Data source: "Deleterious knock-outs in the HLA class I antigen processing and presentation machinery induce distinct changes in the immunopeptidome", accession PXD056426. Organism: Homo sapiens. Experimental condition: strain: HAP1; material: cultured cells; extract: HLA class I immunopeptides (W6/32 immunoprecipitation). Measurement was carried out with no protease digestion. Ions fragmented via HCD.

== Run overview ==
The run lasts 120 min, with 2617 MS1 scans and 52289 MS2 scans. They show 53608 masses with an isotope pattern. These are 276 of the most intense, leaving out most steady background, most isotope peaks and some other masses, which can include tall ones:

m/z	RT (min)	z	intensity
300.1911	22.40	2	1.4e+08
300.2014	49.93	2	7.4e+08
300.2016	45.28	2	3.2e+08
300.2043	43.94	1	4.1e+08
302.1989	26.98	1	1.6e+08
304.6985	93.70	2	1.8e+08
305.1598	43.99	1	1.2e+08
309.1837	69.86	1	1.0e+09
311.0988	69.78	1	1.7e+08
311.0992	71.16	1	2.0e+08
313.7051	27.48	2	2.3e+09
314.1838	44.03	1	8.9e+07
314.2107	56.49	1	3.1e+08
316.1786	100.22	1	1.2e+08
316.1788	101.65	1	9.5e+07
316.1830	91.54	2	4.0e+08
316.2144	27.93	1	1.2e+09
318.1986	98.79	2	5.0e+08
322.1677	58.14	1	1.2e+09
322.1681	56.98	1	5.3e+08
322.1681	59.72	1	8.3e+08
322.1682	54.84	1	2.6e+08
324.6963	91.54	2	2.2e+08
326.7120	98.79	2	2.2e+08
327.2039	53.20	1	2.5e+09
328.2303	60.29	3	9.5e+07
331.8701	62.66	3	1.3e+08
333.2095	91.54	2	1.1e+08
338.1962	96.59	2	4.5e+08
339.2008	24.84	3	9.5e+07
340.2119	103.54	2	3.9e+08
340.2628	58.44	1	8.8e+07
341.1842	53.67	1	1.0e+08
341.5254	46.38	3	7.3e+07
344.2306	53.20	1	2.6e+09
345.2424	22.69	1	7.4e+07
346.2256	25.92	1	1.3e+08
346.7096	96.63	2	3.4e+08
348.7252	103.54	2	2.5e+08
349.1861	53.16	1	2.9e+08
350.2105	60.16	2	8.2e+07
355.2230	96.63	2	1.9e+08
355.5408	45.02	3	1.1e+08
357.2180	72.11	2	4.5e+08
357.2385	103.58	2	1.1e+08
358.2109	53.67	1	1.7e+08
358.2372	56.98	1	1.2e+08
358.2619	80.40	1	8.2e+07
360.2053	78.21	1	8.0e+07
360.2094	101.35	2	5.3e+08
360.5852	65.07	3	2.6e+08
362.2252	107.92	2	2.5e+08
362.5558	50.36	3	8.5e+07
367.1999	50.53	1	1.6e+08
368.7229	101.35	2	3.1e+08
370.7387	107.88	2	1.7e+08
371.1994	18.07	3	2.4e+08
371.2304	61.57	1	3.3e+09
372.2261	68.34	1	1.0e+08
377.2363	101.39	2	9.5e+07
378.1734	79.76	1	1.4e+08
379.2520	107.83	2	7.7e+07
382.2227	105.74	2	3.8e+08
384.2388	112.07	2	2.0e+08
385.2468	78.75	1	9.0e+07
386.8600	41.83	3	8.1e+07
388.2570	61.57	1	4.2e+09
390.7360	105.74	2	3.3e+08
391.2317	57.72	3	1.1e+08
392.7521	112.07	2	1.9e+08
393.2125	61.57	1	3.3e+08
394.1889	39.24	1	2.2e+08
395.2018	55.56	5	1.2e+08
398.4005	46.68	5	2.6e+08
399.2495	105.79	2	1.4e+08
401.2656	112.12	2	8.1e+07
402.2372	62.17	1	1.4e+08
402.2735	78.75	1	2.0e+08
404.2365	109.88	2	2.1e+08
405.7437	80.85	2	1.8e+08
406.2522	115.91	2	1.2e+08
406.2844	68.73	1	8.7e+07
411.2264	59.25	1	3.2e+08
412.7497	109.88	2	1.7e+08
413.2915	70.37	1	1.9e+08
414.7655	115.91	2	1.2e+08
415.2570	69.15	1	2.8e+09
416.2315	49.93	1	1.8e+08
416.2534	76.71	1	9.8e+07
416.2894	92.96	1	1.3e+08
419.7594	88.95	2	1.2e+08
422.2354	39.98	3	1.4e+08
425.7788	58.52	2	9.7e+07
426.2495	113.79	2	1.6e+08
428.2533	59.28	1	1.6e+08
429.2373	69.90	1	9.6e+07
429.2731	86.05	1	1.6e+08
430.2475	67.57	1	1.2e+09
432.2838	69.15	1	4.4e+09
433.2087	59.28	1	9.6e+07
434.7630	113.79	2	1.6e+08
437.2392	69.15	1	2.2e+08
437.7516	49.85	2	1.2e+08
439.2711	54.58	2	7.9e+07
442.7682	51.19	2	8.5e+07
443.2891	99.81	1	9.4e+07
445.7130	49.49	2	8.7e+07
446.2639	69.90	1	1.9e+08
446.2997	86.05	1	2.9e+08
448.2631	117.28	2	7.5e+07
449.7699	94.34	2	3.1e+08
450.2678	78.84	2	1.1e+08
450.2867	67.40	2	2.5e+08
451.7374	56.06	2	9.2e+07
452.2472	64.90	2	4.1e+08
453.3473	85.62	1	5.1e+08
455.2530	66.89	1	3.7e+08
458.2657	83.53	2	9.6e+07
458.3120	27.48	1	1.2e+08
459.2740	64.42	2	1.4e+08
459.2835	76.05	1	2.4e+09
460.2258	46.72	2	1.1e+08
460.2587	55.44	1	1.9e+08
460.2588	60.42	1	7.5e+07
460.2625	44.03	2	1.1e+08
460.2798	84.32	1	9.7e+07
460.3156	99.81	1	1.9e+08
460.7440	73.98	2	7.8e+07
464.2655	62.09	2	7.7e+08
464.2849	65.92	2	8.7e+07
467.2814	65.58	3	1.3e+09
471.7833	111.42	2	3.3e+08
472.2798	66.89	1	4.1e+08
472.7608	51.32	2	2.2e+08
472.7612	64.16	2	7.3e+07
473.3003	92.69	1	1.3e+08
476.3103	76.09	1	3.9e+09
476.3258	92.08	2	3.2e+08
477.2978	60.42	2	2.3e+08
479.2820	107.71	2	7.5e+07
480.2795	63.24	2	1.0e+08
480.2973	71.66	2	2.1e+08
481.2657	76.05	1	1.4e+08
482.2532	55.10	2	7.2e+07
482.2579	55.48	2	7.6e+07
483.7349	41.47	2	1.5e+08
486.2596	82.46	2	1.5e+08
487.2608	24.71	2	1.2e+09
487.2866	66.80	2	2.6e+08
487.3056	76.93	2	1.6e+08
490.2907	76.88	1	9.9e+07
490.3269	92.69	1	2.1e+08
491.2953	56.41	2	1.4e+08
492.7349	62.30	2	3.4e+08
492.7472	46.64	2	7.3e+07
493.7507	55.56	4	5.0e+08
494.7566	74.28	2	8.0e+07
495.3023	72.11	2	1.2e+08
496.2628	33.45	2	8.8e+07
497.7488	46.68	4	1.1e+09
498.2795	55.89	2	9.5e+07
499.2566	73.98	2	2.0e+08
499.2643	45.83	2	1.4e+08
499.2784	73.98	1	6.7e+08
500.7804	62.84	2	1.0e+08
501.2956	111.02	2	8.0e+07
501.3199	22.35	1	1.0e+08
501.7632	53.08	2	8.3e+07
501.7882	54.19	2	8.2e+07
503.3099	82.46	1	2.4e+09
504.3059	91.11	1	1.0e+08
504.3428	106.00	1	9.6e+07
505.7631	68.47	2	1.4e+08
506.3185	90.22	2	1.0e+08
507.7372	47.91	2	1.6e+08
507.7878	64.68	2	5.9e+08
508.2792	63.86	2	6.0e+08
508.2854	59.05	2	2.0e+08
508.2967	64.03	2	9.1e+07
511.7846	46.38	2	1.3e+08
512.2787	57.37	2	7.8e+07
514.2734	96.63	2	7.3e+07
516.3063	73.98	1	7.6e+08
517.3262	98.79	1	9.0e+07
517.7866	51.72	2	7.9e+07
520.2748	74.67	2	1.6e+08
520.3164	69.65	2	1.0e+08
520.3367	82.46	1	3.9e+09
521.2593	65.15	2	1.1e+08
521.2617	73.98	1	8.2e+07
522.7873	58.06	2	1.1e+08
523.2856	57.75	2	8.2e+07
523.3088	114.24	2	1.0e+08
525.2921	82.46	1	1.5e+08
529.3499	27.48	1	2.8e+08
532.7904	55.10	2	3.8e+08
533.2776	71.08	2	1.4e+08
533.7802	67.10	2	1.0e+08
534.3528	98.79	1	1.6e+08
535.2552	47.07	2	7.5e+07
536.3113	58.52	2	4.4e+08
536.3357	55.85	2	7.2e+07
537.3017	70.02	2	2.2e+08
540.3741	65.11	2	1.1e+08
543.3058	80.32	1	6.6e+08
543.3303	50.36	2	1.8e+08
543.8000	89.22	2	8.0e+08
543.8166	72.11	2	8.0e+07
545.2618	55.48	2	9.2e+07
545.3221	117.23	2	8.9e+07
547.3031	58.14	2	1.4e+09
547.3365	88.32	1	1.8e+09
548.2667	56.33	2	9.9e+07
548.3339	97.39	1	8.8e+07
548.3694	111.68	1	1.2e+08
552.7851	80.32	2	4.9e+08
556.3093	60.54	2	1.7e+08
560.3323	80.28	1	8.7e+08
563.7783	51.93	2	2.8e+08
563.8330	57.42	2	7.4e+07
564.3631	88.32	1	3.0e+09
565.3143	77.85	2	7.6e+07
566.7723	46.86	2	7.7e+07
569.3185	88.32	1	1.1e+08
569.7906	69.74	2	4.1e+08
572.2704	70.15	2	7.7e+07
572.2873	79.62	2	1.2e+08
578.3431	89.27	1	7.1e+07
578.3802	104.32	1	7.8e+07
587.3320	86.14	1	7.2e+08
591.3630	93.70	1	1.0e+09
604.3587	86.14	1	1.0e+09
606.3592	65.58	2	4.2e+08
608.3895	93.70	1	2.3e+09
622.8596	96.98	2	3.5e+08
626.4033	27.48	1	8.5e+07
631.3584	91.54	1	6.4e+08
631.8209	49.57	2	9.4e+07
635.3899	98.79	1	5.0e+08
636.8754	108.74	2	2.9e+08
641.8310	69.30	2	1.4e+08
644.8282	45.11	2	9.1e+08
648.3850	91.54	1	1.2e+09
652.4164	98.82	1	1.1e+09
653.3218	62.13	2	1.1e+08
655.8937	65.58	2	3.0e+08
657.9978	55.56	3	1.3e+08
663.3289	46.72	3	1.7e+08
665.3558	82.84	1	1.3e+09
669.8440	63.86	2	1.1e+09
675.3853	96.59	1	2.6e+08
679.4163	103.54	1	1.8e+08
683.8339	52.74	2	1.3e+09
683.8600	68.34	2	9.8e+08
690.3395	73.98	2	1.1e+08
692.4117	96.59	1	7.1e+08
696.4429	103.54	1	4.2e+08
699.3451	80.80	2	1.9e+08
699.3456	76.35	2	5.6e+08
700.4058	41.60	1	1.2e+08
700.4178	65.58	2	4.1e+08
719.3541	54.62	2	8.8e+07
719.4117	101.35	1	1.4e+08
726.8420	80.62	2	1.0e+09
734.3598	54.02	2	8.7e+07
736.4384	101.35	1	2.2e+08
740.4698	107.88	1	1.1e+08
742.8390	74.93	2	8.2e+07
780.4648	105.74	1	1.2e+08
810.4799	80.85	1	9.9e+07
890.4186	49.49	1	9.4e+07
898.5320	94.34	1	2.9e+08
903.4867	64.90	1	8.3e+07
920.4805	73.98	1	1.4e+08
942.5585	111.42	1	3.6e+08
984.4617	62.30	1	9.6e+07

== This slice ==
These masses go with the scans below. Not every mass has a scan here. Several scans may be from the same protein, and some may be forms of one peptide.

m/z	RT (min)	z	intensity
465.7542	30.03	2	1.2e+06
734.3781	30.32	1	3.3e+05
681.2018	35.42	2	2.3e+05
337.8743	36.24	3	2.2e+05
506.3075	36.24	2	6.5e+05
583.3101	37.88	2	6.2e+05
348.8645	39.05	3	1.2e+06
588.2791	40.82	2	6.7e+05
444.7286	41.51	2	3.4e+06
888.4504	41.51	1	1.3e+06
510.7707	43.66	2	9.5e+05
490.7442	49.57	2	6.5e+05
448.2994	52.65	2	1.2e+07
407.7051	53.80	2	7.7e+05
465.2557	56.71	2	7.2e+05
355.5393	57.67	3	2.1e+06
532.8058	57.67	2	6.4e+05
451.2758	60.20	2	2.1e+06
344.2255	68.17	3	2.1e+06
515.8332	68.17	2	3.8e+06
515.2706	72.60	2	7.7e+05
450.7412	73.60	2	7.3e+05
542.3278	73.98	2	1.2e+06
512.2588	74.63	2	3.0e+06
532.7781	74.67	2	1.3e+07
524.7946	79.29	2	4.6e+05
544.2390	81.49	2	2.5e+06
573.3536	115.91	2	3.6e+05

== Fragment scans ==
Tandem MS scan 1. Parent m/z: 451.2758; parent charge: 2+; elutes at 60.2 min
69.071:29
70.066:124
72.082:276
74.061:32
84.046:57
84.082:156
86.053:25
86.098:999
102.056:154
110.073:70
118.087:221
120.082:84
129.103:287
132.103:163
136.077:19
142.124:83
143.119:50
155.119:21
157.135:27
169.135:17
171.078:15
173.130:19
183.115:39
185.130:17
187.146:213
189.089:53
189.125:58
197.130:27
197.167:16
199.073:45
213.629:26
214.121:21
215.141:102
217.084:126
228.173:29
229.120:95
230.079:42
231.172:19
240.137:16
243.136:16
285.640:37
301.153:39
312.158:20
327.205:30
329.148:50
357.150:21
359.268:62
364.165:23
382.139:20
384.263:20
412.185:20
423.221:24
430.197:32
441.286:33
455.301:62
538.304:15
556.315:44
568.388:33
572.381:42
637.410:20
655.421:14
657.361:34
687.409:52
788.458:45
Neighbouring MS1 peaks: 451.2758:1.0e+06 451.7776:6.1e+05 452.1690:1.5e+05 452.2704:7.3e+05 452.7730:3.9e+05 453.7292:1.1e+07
Suggested sequence: ITDGGVKVL, probability 95%
Peak labels: 132.103 y1 +L; 231.172 y2 +V; 359.268 y3 +K; 572.381 y6 +GGV; 687.409 y7 +D; 788.458 y8 +T; 215.141 b2 +IT; 197.130 b2-H2O; 312.158 b3-H2O; 187.146 a2; 189.089 int. TD-CO; 199.073 int. TD-H2O; 214.121 int. GGV; 217.084 int. TD; 228.173 int. VK; 230.079 int. DGG; 329.148 int. DGGV; 384.263 int. GVKV; 72.082 imm V; 74.061 imm T; 84.082 imm K-NH3; 86.098 imm L/I

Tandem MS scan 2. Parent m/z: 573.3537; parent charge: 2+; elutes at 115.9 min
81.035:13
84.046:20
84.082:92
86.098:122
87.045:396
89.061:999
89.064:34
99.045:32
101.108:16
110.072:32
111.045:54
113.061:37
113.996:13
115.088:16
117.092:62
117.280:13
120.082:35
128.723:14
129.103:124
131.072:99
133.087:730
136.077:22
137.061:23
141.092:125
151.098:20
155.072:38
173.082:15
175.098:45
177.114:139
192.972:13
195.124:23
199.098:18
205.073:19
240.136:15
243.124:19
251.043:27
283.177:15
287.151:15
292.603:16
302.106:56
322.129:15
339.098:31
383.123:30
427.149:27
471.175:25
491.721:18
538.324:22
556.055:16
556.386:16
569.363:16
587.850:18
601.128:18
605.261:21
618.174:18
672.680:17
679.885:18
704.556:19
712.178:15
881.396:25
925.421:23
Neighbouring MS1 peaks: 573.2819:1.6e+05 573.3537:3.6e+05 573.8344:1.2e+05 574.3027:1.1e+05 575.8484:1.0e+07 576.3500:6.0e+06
Suggested sequence: none found

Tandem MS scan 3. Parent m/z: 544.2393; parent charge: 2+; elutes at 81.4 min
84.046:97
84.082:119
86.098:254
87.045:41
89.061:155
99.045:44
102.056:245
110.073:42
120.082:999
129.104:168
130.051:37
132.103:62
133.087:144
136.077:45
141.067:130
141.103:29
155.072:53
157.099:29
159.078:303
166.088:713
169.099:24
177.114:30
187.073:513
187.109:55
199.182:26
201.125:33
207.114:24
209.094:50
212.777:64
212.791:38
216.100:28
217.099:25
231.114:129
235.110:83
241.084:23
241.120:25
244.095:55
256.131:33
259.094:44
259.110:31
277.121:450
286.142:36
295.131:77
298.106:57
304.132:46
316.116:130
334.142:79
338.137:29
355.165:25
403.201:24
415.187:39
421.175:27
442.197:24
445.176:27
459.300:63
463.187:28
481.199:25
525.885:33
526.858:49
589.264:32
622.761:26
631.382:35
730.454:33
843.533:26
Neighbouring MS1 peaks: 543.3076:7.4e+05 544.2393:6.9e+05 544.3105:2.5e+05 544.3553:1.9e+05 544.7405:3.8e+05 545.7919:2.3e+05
Suggested sequence: GEFSSVGEEF, probability 99%
Peak labels: 166.088 y1 +F; 295.131 y2 +E; 481.199 y4 +GE; 187.073 b2 +GE; 334.142 b3 +F; 421.175 b4 +S; 277.121 y2-H2O; 463.187 y4-H2O; 589.264 b6-H2O; 159.078 a2; 129.104 int. VG-CO; 157.099 int. VG; 169.099 int. SV-H2O; 187.109 int. SV; 207.114 int. FS-CO; 217.099 int. FS-H2O; 235.110 int. FS; 241.084 int. EE-H2O; 259.094 int. EE; 286.142 int. VGE; 298.106 int. GEE-H2O; 316.116 int. GEE; 415.187 int. VGEE; 84.046 imm E-H2O; 102.056 imm E; 120.082 imm F

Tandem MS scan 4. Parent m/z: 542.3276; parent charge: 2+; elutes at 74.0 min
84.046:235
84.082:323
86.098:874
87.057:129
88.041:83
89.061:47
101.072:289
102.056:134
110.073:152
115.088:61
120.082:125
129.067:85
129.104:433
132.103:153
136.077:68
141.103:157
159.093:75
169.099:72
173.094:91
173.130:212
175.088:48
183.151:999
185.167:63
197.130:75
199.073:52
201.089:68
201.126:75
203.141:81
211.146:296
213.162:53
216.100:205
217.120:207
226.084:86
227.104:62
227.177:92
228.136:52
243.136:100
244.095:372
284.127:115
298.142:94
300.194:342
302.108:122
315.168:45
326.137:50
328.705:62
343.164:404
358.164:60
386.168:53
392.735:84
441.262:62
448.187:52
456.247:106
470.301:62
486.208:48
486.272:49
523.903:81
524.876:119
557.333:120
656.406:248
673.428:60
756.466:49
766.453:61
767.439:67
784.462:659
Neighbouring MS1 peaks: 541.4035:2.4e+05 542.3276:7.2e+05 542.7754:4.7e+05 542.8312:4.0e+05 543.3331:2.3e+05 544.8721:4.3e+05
Suggested sequence: KLLDSVQPIA, probability 99%
Peak labels: 203.141 y2 +IA; 300.194 y3 +P; 470.301 b4; 557.333 b5 +S; 656.406 b6 +V; 328.705 b6++; 784.462 b7 +Q; 392.735 b7++; 441.262 b8++ +P; 766.453 b7-H2O; 767.439 b7-NH3; 756.466 a7; 315.168 int. SVQ; 84.046 imm Q-NH3; 84.082 imm K-NH3; 86.098 imm L/I; 88.041 imm D; 101.072 imm Q

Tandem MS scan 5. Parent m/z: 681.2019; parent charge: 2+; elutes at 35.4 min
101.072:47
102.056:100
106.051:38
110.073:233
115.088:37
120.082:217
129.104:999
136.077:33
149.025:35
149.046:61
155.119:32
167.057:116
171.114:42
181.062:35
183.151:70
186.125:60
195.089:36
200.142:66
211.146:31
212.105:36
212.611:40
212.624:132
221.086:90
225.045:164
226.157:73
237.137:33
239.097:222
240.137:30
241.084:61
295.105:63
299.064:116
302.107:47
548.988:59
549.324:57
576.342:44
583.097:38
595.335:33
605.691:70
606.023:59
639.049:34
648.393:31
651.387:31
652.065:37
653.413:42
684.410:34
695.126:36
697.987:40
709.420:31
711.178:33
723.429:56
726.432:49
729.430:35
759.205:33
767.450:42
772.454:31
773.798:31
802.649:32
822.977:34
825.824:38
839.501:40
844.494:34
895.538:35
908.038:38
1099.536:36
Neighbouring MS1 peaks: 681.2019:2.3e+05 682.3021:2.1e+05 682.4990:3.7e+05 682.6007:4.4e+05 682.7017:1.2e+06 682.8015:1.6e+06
Suggested sequence: none found

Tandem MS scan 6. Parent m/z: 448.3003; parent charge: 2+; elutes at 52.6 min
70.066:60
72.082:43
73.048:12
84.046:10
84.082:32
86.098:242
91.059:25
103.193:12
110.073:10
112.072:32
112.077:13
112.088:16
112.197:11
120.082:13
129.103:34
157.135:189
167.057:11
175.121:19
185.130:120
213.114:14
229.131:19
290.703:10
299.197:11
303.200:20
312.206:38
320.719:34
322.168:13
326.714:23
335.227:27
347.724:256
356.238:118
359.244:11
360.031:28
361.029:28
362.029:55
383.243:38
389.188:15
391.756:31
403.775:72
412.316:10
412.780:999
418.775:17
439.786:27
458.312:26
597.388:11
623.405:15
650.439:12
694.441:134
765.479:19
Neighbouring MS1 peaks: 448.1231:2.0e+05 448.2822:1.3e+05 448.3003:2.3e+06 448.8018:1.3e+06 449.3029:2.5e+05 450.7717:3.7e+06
Suggested sequence: LAPRVLRA, probability 95%
Peak labels: 359.244 y3 +LRA; 458.312 y4 +V; 356.238 y6++ +PR; 391.756 y7++ +A; 185.130 b2 +LA; 650.439 b6; 403.775 b7++ +R; 229.131 y2-NH3; 597.388 y5-NH3; 299.197 y5-NH3++; 694.441 y6-NH3; 347.724 y6-NH3++; 765.479 y7-NH3; 383.243 y7-NH3++; 157.135 a2; 439.786 parent-NH3++; 70.066 imm P; 72.082 imm V; 86.098 imm L/I; 112.088 imm R-NH3

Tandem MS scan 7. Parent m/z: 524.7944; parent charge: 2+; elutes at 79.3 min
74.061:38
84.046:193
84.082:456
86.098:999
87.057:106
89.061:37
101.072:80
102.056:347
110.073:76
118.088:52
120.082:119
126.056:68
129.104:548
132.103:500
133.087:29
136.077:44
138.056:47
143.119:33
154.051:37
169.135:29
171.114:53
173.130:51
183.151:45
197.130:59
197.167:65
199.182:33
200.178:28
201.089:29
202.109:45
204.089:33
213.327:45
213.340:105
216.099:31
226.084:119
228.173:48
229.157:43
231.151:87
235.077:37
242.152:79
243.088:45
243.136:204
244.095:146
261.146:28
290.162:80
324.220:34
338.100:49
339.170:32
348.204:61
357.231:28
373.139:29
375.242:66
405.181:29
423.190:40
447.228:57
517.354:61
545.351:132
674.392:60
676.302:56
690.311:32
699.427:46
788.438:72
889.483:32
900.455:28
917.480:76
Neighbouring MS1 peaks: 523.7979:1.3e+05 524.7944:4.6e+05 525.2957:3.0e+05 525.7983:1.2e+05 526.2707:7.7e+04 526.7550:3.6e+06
Suggested sequence: KVFGLENEL, probability 99%
Peak labels: 132.103 y1 +L; 261.146 y2 +E; 228.173 b2 +KV; 375.242 b3 +F; 545.351 b5 +GL; 674.392 b6 +E; 788.438 b7 +N; 917.480 b8 +E; 243.136 y2-H2O; 357.231 b3-H2O; 900.455 b8-NH3; 200.178 a2; 517.354 a5; 889.483 a8; 373.139 int. ENE; 447.228 int. FGLE; 84.046 imm E-H2O; 84.082 imm K-NH3; 86.098 imm L/I; 87.057 imm N; 102.056 imm E; 120.082 imm F

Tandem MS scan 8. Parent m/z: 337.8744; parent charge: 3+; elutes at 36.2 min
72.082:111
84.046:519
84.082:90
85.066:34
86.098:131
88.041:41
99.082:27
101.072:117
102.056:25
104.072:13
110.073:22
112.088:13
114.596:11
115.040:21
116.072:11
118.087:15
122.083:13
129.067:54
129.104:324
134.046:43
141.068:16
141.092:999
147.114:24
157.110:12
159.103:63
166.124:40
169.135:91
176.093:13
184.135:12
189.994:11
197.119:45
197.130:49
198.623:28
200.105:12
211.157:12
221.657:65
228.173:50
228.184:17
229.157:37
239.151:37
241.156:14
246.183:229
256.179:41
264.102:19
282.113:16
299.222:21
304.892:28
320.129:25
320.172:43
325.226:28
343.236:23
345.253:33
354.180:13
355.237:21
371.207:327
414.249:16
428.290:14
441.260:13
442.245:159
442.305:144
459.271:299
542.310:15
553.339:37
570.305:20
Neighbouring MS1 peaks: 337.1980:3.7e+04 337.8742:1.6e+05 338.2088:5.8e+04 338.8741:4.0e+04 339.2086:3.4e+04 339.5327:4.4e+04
Suggested sequence: RVDAQPVKV, probability 99%
Peak labels: 118.087 y1 +V; 246.183 y2 +K; 345.253 y3 +V; 442.305 y4 +P; 221.657 y4++; 256.179 b2 +RV; 371.207 b3 +D; 442.245 b4 +A; 570.305 b5 +Q; 228.173 y2-H2O; 229.157 y2-NH3; 553.339 y5-NH3; 239.151 b2-NH3; 354.180 b3-NH3; 228.184 a2; 414.249 a4; 542.310 a5; 325.226 int. PVK; 72.082 imm V; 84.046 imm Q-NH3; 84.082 imm K-NH3; 88.041 imm D; 101.072 imm Q; 112.088 imm R-NH3

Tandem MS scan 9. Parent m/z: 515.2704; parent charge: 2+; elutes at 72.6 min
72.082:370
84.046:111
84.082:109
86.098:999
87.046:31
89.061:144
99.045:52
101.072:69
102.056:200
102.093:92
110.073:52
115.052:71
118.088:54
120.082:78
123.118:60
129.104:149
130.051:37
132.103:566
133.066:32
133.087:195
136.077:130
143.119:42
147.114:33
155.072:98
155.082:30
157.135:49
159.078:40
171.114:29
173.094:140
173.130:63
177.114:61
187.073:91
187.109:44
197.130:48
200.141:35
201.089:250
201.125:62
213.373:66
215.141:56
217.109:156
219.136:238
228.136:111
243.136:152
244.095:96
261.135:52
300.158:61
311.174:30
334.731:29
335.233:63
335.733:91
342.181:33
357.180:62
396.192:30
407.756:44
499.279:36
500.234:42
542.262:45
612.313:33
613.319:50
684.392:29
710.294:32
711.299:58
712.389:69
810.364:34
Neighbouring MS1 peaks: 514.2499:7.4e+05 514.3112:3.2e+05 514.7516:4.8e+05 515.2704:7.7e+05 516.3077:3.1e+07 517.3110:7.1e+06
Suggested sequence: AEVQNLGGEL, probability 99%
Peak labels: 132.103 y1 +L; 201.089 b2 +AE; 300.158 b3 +V; 542.262 b5 +QN; 243.136 y2-H2O; 357.180 y4-H2O; 173.094 a2; 115.052 int. GG; 143.119 int. LG-CO; 159.078 int. GE-CO; 171.114 int. LG; 187.073 int. GE; 200.141 int. VQ-CO; 228.136 int. VQ; 244.095 int. GGE; 342.181 int. VQN; 72.082 imm V; 84.046 imm E-H2O; 86.098 imm L/I; 101.072 imm Q; 102.056 imm E

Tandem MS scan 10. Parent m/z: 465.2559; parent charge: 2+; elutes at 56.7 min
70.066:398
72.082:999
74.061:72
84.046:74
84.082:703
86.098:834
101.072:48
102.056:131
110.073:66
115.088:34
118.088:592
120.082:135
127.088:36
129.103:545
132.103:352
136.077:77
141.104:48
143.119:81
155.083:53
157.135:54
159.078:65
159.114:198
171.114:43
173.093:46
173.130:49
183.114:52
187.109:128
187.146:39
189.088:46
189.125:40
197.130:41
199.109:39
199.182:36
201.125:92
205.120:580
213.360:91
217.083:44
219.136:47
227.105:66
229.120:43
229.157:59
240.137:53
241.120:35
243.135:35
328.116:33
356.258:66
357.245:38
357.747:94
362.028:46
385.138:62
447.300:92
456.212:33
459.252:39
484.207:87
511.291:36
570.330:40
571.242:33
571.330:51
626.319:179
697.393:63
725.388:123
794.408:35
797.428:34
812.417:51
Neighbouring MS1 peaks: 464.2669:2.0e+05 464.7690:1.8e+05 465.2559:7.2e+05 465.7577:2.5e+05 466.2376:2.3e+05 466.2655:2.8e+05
Suggested sequence: KLGPDDVSV, probability 99%
Peak labels: 118.088 y1 +V; 205.120 y2 +S; 511.291 b5; 626.319 b6 +D; 725.388 b7 +V; 812.417 b8 +S; 187.109 y2-H2O; 794.408 b8-H2O; 697.393 a7; 127.088 int. GP-CO; 143.119 int. LG-CO; 155.083 int. GP; 171.114 int. LG; 328.116 int. PDD; 385.138 int. GPDD; 70.066 imm P; 72.082 imm V; 84.082 imm K-NH3; 86.098 imm L/I

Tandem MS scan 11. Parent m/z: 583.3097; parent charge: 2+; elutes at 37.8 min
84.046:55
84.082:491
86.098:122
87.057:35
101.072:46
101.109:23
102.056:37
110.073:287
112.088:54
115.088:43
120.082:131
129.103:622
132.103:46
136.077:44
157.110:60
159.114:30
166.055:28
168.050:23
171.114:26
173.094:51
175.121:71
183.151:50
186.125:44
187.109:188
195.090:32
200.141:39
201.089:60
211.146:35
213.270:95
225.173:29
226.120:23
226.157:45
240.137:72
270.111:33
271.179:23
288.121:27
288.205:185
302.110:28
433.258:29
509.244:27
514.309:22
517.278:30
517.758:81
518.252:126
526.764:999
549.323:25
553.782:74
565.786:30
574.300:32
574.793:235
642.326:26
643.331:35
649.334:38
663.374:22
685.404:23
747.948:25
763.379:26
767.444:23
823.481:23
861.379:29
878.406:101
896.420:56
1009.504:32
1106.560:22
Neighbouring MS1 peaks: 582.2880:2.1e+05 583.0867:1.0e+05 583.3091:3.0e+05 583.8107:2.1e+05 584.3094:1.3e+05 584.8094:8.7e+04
Suggested sequence: none found

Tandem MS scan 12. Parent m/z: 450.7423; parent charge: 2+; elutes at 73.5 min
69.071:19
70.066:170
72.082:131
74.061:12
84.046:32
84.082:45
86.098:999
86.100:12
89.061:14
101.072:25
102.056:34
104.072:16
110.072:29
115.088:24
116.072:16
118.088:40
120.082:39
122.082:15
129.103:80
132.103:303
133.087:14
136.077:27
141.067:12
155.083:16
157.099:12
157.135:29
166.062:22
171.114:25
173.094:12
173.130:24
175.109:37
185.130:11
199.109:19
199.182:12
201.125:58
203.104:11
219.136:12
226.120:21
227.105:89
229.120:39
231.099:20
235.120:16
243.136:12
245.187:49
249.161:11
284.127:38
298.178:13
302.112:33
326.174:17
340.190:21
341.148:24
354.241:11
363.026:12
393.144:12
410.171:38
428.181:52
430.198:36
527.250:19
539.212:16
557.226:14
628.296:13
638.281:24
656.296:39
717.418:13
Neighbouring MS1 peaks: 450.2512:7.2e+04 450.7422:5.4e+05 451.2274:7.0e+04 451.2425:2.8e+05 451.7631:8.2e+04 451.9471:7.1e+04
Suggested sequence: VESGGPEIL, probability 55%; or ISNDPELL, probability 35%
Different peptides fit this precursor.
Peak labels (top candidate): 132.103 y1 +L; 245.187 y2 +I; 229.120 b2 +VE; 430.198 b5 +SGG; 527.250 b6 +P; 656.296 b7 +E; 638.281 b7-H2O; 201.125 a2; 628.296 a7; 155.083 int. GP; 199.109 int. PE-CO; 227.105 int. PE; 243.136 int. EI; 284.127 int. GPE; 340.190 int. PEI; 341.148 int. GGPE; 70.066 imm P; 72.082 imm V; 84.046 imm E-H2O; 86.098 imm L/I; 102.056 imm E

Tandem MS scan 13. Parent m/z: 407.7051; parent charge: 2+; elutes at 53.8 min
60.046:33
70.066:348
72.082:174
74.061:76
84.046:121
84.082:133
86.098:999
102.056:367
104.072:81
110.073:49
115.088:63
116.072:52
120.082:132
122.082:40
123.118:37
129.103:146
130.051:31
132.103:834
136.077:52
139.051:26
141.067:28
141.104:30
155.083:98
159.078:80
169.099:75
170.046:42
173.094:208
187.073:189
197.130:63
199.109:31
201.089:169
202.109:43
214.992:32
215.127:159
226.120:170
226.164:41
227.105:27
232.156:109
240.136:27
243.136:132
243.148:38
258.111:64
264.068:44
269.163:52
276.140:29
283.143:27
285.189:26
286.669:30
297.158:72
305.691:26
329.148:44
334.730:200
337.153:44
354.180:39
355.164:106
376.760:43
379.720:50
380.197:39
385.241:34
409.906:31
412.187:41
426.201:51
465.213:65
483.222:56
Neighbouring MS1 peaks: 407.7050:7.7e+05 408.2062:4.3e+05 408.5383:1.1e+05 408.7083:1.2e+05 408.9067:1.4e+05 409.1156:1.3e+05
Suggested sequence: AEAGPAGEL, probability 55%; or EAGPAGELA, probability 30%; or EQPAQEL, probability 10%
Different peptides fit this precursor.
Peak labels (top candidate): 132.103 y1 +L; 201.089 b2 +AE; 329.148 b4 +AG; 426.201 b5 +P; 243.136 y2-H2O; 173.094 a2; 141.104 int. PA-CO; 155.083 int. GP; 159.078 int. GE-CO; 169.099 int. PA; 187.073 int. GE; 226.120 int. AGP; 258.111 int. EAG; 283.143 int. GPAG; 297.158 int. AGPA; 355.164 int. EAGP; 70.066 imm P; 84.046 imm E-H2O; 86.098 imm L/I; 102.056 imm E

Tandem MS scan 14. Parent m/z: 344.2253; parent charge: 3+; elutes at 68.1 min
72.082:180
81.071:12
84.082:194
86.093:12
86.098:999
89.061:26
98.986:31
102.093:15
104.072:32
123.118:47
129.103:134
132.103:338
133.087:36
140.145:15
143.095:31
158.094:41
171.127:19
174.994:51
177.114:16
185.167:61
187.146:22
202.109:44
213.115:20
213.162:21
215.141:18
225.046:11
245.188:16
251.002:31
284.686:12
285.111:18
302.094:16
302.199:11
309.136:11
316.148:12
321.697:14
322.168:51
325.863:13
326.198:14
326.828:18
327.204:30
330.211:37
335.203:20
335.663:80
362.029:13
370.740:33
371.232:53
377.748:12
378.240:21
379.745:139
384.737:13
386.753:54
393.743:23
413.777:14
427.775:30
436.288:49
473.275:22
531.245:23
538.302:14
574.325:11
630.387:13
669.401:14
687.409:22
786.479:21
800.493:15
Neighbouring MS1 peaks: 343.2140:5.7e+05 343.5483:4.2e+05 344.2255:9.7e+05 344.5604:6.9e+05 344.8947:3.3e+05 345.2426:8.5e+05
Suggested sequence: KTDKTLVLL, probability 85%
Peak labels: 132.103 y1 +L; 245.188 y2 +L; 473.275 b4; 574.325 b5 +T; 687.409 b6 +L; 786.479 b7 +V; 393.743 b7++; 669.401 b6-H2O; 335.203 b6-H2O++; 384.737 b7-H2O++; 185.167 int. LV-CO; 187.146 int. TL-CO; 213.162 int. LV; 215.141 int. TL; 72.082 imm V; 84.082 imm K-NH3; 86.098 imm L/I

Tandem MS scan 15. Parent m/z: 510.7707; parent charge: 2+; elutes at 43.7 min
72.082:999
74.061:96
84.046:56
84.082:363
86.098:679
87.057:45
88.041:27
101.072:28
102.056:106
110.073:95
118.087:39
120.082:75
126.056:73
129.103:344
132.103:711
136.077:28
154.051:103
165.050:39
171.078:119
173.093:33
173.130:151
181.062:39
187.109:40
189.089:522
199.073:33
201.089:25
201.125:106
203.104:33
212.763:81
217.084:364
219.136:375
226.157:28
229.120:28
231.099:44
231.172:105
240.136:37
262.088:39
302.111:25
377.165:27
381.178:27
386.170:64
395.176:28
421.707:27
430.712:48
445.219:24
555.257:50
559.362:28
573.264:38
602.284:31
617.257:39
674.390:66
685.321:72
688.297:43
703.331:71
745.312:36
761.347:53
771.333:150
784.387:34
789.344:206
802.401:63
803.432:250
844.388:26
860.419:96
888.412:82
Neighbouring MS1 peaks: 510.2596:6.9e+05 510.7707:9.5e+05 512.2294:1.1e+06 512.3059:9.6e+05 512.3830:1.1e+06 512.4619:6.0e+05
Suggested sequence: KEQSETVSL, probability 99%
Peak labels: 132.103 y1 +L; 219.136 y2 +S; 602.284 b5; 703.331 b6 +T; 802.401 b7 +V; 445.219 b8++ +S; 201.125 y2-H2O; 240.136 b2-H2O; 685.321 b6-H2O; 784.387 b7-H2O; 187.109 int. VS; 203.104 int. ET-CO; 231.099 int. ET; 72.082 imm V; 74.061 imm T; 84.046 imm E-H2O; 84.082 imm K-NH3; 86.098 imm L/I; 101.072 imm Q; 102.056 imm E
Likely interfering peptide: SEEDRATVL (2+, m/z 510.26): 217.084 b2; 231.172 y2; 559.362 y5; 617.257 b5; 674.390 y6; 688.297 b6; 789.344 b7; 803.432 y7; 888.412 b8

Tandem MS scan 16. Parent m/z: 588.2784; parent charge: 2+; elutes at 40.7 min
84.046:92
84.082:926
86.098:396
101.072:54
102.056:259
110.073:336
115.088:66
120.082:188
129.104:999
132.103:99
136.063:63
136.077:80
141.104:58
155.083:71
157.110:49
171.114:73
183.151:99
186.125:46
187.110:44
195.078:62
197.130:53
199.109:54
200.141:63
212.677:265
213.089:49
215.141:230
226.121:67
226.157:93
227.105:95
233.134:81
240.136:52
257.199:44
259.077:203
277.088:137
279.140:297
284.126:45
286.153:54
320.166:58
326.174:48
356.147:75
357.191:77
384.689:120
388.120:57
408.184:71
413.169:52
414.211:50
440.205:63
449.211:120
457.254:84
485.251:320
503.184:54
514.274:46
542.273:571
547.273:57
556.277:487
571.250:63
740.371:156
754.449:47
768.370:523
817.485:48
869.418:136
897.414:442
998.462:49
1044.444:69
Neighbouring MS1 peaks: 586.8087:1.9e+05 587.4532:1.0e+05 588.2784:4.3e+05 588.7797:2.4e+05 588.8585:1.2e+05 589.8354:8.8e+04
Suggested sequence: REAGAGPEEM[Oxidation]L, probability 99%
Peak labels: 132.103 y1 +L; 279.140 y2 +M[Oxidation]; 408.184 y3 +E; 286.153 b2 +RE; 357.191 b3 +A; 414.211 b4 +G; 485.251 b5 +A; 542.273 b6 +G; 320.166 b7++ +P; 768.370 b8 +E; 384.689 b8++; 897.414 b9 +E; 449.211 b9++; 1044.444 b10 +M[Oxidation]; 215.141 y2-CH4SO; 440.205 b9-H2O++; 457.254 a5; 514.274 a6; 740.371 a8; 869.418 a9; 556.277 parent-CH4SO++; 226.121 int. AGP; 284.126 int. GPE; 356.147 int. PEE; 413.169 int. GPEE; 503.184 int. PEEM[Oxidation]; 84.046 imm E-H2O; 86.098 imm L/I; 102.056 imm E

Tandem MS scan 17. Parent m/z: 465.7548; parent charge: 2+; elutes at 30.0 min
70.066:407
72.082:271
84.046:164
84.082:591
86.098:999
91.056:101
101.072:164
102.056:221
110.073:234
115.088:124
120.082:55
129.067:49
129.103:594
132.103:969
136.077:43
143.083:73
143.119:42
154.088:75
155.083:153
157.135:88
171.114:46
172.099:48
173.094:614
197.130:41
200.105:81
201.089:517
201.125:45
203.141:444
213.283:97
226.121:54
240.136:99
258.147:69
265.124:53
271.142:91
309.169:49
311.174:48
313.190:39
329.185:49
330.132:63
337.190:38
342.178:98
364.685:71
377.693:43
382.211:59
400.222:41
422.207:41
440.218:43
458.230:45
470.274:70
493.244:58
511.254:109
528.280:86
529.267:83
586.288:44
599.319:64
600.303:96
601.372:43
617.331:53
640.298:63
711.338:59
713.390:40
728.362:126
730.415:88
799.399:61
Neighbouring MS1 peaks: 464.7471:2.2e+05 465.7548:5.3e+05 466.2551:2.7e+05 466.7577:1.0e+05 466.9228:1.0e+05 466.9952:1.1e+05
Suggested sequence: AEEKAAQAL, probability 95%
Peak labels: 132.103 y1 +L; 203.141 y2 +A; 601.372 y6; 730.415 y7 +E; 201.089 b2 +AE; 330.132 b3 +E; 458.230 b4 +K; 529.267 b5 +A; 600.303 b6 +A; 728.362 b7 +Q; 364.685 b7++; 799.399 b8 +A; 313.190 y3-H2O; 713.390 y7-NH3; 440.218 b4-H2O; 511.254 b5-H2O; 711.338 b7-NH3; 173.094 a2; 115.088 int. AA-CO; 143.083 int. AA; 200.105 int. AQ; 240.136 int. EK-H2O; 258.147 int. EK; 271.142 int. AAQ; 311.174 int. EKA-H2O; 329.185 int. EKA; 342.178 int. AAQA; 400.222 int. EKAA; 84.046 imm E-H2O; 84.082 imm K-NH3; 86.098 imm L/I; 101.072 imm Q; 102.056 imm E

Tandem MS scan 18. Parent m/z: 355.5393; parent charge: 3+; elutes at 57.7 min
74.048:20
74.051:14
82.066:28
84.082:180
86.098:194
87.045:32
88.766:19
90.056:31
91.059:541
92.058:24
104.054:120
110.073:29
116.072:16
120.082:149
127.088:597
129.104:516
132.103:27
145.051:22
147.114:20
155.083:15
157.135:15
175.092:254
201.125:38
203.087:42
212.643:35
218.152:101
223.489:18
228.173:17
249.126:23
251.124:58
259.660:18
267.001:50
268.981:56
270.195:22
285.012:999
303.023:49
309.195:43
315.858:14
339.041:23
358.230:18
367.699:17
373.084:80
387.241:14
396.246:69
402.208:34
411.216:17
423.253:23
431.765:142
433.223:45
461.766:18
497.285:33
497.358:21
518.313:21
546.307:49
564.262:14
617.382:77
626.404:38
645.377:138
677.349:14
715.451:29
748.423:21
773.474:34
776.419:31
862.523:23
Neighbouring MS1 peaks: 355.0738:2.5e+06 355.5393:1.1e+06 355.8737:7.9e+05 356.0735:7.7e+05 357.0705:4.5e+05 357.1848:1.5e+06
Suggested sequence: AMFERIVKA, probability 99%
Peak labels: 90.056 y1 +A; 218.152 y2 +K; 715.451 y6; 358.230 y6++; 862.523 y7 +F; 431.765 y7++; 497.285 y8++ +M; 203.087 b2 +AM; 201.125 y2-NH3; 423.253 y7-NH3++; 175.092 a2; 433.223 int. FER; 497.358 int. RIVK; 546.307 int. FERI; 564.262 int. MFER; 84.082 imm K-NH3; 86.098 imm L/I; 104.054 imm M; 120.082 imm F

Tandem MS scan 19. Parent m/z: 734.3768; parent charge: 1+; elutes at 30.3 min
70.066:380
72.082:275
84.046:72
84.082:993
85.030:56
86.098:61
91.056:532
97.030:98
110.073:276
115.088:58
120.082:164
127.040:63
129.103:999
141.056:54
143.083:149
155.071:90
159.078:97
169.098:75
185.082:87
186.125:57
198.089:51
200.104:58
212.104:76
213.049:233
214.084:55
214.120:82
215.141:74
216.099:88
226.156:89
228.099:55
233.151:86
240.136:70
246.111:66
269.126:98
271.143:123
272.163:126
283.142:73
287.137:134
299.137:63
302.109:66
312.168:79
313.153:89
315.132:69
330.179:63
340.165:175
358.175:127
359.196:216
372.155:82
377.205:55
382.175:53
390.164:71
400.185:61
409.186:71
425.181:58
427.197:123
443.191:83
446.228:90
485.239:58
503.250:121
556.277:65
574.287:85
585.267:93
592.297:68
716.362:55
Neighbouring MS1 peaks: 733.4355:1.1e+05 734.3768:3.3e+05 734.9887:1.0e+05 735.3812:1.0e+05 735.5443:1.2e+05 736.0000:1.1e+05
Suggested sequence: AAAGSSGTL, probability 99%
Peak labels: 233.151 y2 +TL; 377.205 y4 +SG; 592.297 y7 +AGS; 143.083 b2 +AA; 214.120 b3 +A; 271.143 b4 +G; 358.175 b5 +S; 215.141 y2-H2O; 272.163 y3-H2O; 359.196 y4-H2O; 446.228 y5-H2O; 503.250 y6-H2O; 574.287 y7-H2O; 340.165 b5-H2O; 427.197 b6-H2O; 585.267 b8-H2O; 115.088 a2; 186.125 a3; 330.179 a5; 716.362 parent-H2O; 198.089 int. AGS-H2O; 200.104 int. AAG; 216.099 int. AGS; 228.099 int. SGT-H2O; 246.111 int. SGT; 287.137 int. AAGS; 86.098 imm L/I

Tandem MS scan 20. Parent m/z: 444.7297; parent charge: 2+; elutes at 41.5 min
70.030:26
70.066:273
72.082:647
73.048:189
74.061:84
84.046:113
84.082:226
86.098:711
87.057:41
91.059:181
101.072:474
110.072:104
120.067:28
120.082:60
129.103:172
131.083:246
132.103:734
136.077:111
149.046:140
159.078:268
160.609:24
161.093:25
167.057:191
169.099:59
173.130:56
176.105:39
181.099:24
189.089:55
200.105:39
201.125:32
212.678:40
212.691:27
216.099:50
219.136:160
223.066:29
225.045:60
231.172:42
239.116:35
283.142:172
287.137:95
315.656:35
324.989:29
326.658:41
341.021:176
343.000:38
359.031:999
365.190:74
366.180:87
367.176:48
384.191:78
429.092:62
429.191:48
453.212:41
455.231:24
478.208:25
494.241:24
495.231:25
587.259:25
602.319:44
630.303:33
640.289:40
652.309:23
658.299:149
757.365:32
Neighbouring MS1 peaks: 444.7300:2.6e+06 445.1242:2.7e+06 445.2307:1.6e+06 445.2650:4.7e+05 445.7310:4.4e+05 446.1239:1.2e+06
Suggested sequence: SAQPANTSL, probability 99%
Peak labels: 132.103 y1 +L; 219.136 y2 +S; 602.319 y6; 159.078 b2 +SA; 287.137 b3 +Q; 384.191 b4 +P; 455.231 b5 +A; 201.125 y2-H2O; 366.180 b4-H2O; 652.309 b7-H2O; 131.083 a2; 283.142 int. PAN; 70.066 imm P; 74.061 imm T; 84.046 imm Q-NH3; 86.098 imm L/I; 87.057 imm N; 101.072 imm Q

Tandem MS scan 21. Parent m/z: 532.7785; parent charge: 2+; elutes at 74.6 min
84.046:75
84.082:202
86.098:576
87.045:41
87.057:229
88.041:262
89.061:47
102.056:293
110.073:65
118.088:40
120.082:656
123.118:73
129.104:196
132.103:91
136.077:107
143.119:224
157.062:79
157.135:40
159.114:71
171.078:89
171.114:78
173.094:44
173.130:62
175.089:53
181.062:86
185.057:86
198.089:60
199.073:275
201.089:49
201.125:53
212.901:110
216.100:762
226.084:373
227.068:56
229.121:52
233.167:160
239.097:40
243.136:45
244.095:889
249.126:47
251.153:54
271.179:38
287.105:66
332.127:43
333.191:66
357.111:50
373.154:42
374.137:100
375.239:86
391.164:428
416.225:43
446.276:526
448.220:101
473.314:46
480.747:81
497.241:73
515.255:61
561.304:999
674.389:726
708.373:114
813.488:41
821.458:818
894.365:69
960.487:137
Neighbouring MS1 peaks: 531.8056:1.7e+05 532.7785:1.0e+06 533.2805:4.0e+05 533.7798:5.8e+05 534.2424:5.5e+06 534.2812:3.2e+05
Suggested sequence: NEFIDASRL, probability 99%
Peak labels: 132.103 y1 +L; 375.239 y3 +SR; 446.276 y4 +A; 561.304 y5 +D; 674.389 y6 +I; 821.458 y7 +F; 244.095 b2 +NE; 391.164 b3 +F; 271.179 y2-NH3; 226.084 b2-H2O; 227.068 b2-NH3; 373.154 b3-H2O; 374.137 b3-NH3; 87.057 a1; 216.100 a2; 201.125 int. ID-CO; 229.121 int. ID; 84.046 imm E-H2O; 86.098 imm L/I; 88.041 imm D; 102.056 imm E; 120.082 imm F

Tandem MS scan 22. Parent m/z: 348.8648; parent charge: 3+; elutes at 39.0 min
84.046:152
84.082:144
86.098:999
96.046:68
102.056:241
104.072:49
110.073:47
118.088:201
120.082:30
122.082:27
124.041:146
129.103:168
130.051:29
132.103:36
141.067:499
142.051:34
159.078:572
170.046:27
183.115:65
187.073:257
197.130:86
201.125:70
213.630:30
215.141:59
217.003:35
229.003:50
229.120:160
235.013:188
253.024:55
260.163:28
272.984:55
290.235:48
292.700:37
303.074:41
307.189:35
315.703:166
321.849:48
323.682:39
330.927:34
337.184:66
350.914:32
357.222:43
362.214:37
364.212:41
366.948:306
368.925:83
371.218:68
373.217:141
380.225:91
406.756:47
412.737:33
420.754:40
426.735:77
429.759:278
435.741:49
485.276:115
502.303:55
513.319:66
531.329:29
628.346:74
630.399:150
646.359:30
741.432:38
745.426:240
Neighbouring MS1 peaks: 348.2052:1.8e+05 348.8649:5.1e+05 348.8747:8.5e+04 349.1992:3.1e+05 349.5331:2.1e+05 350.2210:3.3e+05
Suggested sequence: GEIDKRVEV, probability 99%
Peak labels: 118.088 y1 +V; 502.303 y4 +RVE; 630.399 y5 +K; 315.703 y5++; 745.426 y6 +D; 373.217 y6++; 429.759 y7++ +I; 187.073 b2 +GE; 229.120 y2-H2O; 485.276 y4-NH3; 307.189 y5-NH3++; 364.212 y6-H2O++; 420.754 y7-H2O++; 159.078 a2; 357.222 int. IDK; 513.319 int. IDKR; 84.046 imm E-H2O; 84.082 imm K-NH3; 86.098 imm L/I; 102.056 imm E

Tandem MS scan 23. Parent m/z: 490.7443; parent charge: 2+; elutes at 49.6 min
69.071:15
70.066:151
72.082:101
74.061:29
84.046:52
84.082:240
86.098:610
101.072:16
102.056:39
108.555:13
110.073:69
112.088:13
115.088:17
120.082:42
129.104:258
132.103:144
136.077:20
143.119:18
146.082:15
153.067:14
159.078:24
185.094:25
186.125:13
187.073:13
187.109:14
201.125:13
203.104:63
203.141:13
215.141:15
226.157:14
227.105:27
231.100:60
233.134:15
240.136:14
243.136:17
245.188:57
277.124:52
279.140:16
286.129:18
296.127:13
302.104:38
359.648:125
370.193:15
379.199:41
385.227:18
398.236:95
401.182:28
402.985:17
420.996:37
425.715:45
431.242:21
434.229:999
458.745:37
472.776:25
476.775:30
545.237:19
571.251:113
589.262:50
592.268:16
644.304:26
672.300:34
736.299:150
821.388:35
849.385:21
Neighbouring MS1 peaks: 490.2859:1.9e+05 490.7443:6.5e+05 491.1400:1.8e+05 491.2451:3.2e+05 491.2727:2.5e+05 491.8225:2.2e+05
Suggested sequence: REDSTM[Oxidation]IL, probability 80%
Peak labels: 132.103 y1 +L; 245.188 y2 +I; 401.182 b3 +RED; 589.262 b5 +ST; 736.299 b6 +M[Oxidation]; 849.385 b7 +I; 571.251 b5-H2O; 286.129 b5-H2O++; 672.300 b6-CH4SO; 359.648 b6-H2O++; 821.388 a7; 458.745 parent-CH4SO++; 74.061 imm T; 84.046 imm E-H2O; 86.098 imm L/I; 102.056 imm E; 112.088 imm R-NH3

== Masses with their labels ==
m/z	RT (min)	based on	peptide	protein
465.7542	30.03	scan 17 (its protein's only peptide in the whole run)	AEEKAAQAL	SLC19A1 (rests on one peptide)
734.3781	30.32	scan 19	AAAGSSGTL	AR
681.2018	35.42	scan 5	unknown	-
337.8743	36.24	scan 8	RVDAQPVKV	DHPS
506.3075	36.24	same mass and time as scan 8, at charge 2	RVDAQPVKV	DHPS
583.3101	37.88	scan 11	unknown	-
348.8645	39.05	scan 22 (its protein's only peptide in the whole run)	GEIDKRVEV	CPEB4 (rests on one peptide)
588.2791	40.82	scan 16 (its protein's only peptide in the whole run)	REAGAGPEEM[Oxidation]L	BCL9 (rests on one peptide)
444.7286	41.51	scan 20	SAQPANTSL	PUM1
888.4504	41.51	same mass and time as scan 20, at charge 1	SAQPANTSL	PUM1
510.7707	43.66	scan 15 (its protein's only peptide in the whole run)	KEQSETVSL	ARHGAP21 (rests on one peptide)
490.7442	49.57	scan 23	REDSTM[Oxidation]IL (uncertain)	CPSF1, if the peptide is right
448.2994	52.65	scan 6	LAPRVLRA	RCN1
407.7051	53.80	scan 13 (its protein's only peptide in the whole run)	AEAGPAGEL (uncertain)	FAM83H, if the peptide is right (rests on one peptide)
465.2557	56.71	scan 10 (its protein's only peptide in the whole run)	KLGPDDVSV	UBE3A (rests on one peptide)
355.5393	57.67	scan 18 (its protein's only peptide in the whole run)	AMFERIVKA	PRKAR2A (rests on one peptide)
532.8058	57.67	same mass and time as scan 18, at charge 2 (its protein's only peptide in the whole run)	AMFERIVKA	PRKAR2A (rests on one peptide)
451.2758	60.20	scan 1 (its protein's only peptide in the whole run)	ITDGGVKVL	NOD1 (rests on one peptide)
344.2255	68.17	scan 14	KTDKTLVLL	PFN1
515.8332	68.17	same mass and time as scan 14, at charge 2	KTDKTLVLL	PFN1
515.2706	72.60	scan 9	AEVQNLGGEL	CTNNA1 (or a close relative)
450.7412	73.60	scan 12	VESGGPEIL (uncertain)	HEATR1, if the peptide is right
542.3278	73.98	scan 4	KLLDSVQPIA	AR
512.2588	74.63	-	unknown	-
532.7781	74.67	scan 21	NEFIDASRL	CTNNA1 (or a close relative)
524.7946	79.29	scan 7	KVFGLENEL	CCDC77
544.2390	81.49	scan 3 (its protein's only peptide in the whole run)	GEFSSVGEEF	SPART (rests on one peptide)
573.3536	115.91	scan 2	unknown	-

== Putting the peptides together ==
- Scans 4 and 19: 2 peptides of Androgen receptor (AR, P10275). These scans cover residues 331-339 and 862-871 of its 920 residues.
- Scans 9 and 21: 2 peptides of Catenin alpha-1 (CTNNA1, P35221). These scans cover residues 609-617 and 798-807 of its 906 residues. Each could also come from a close relative.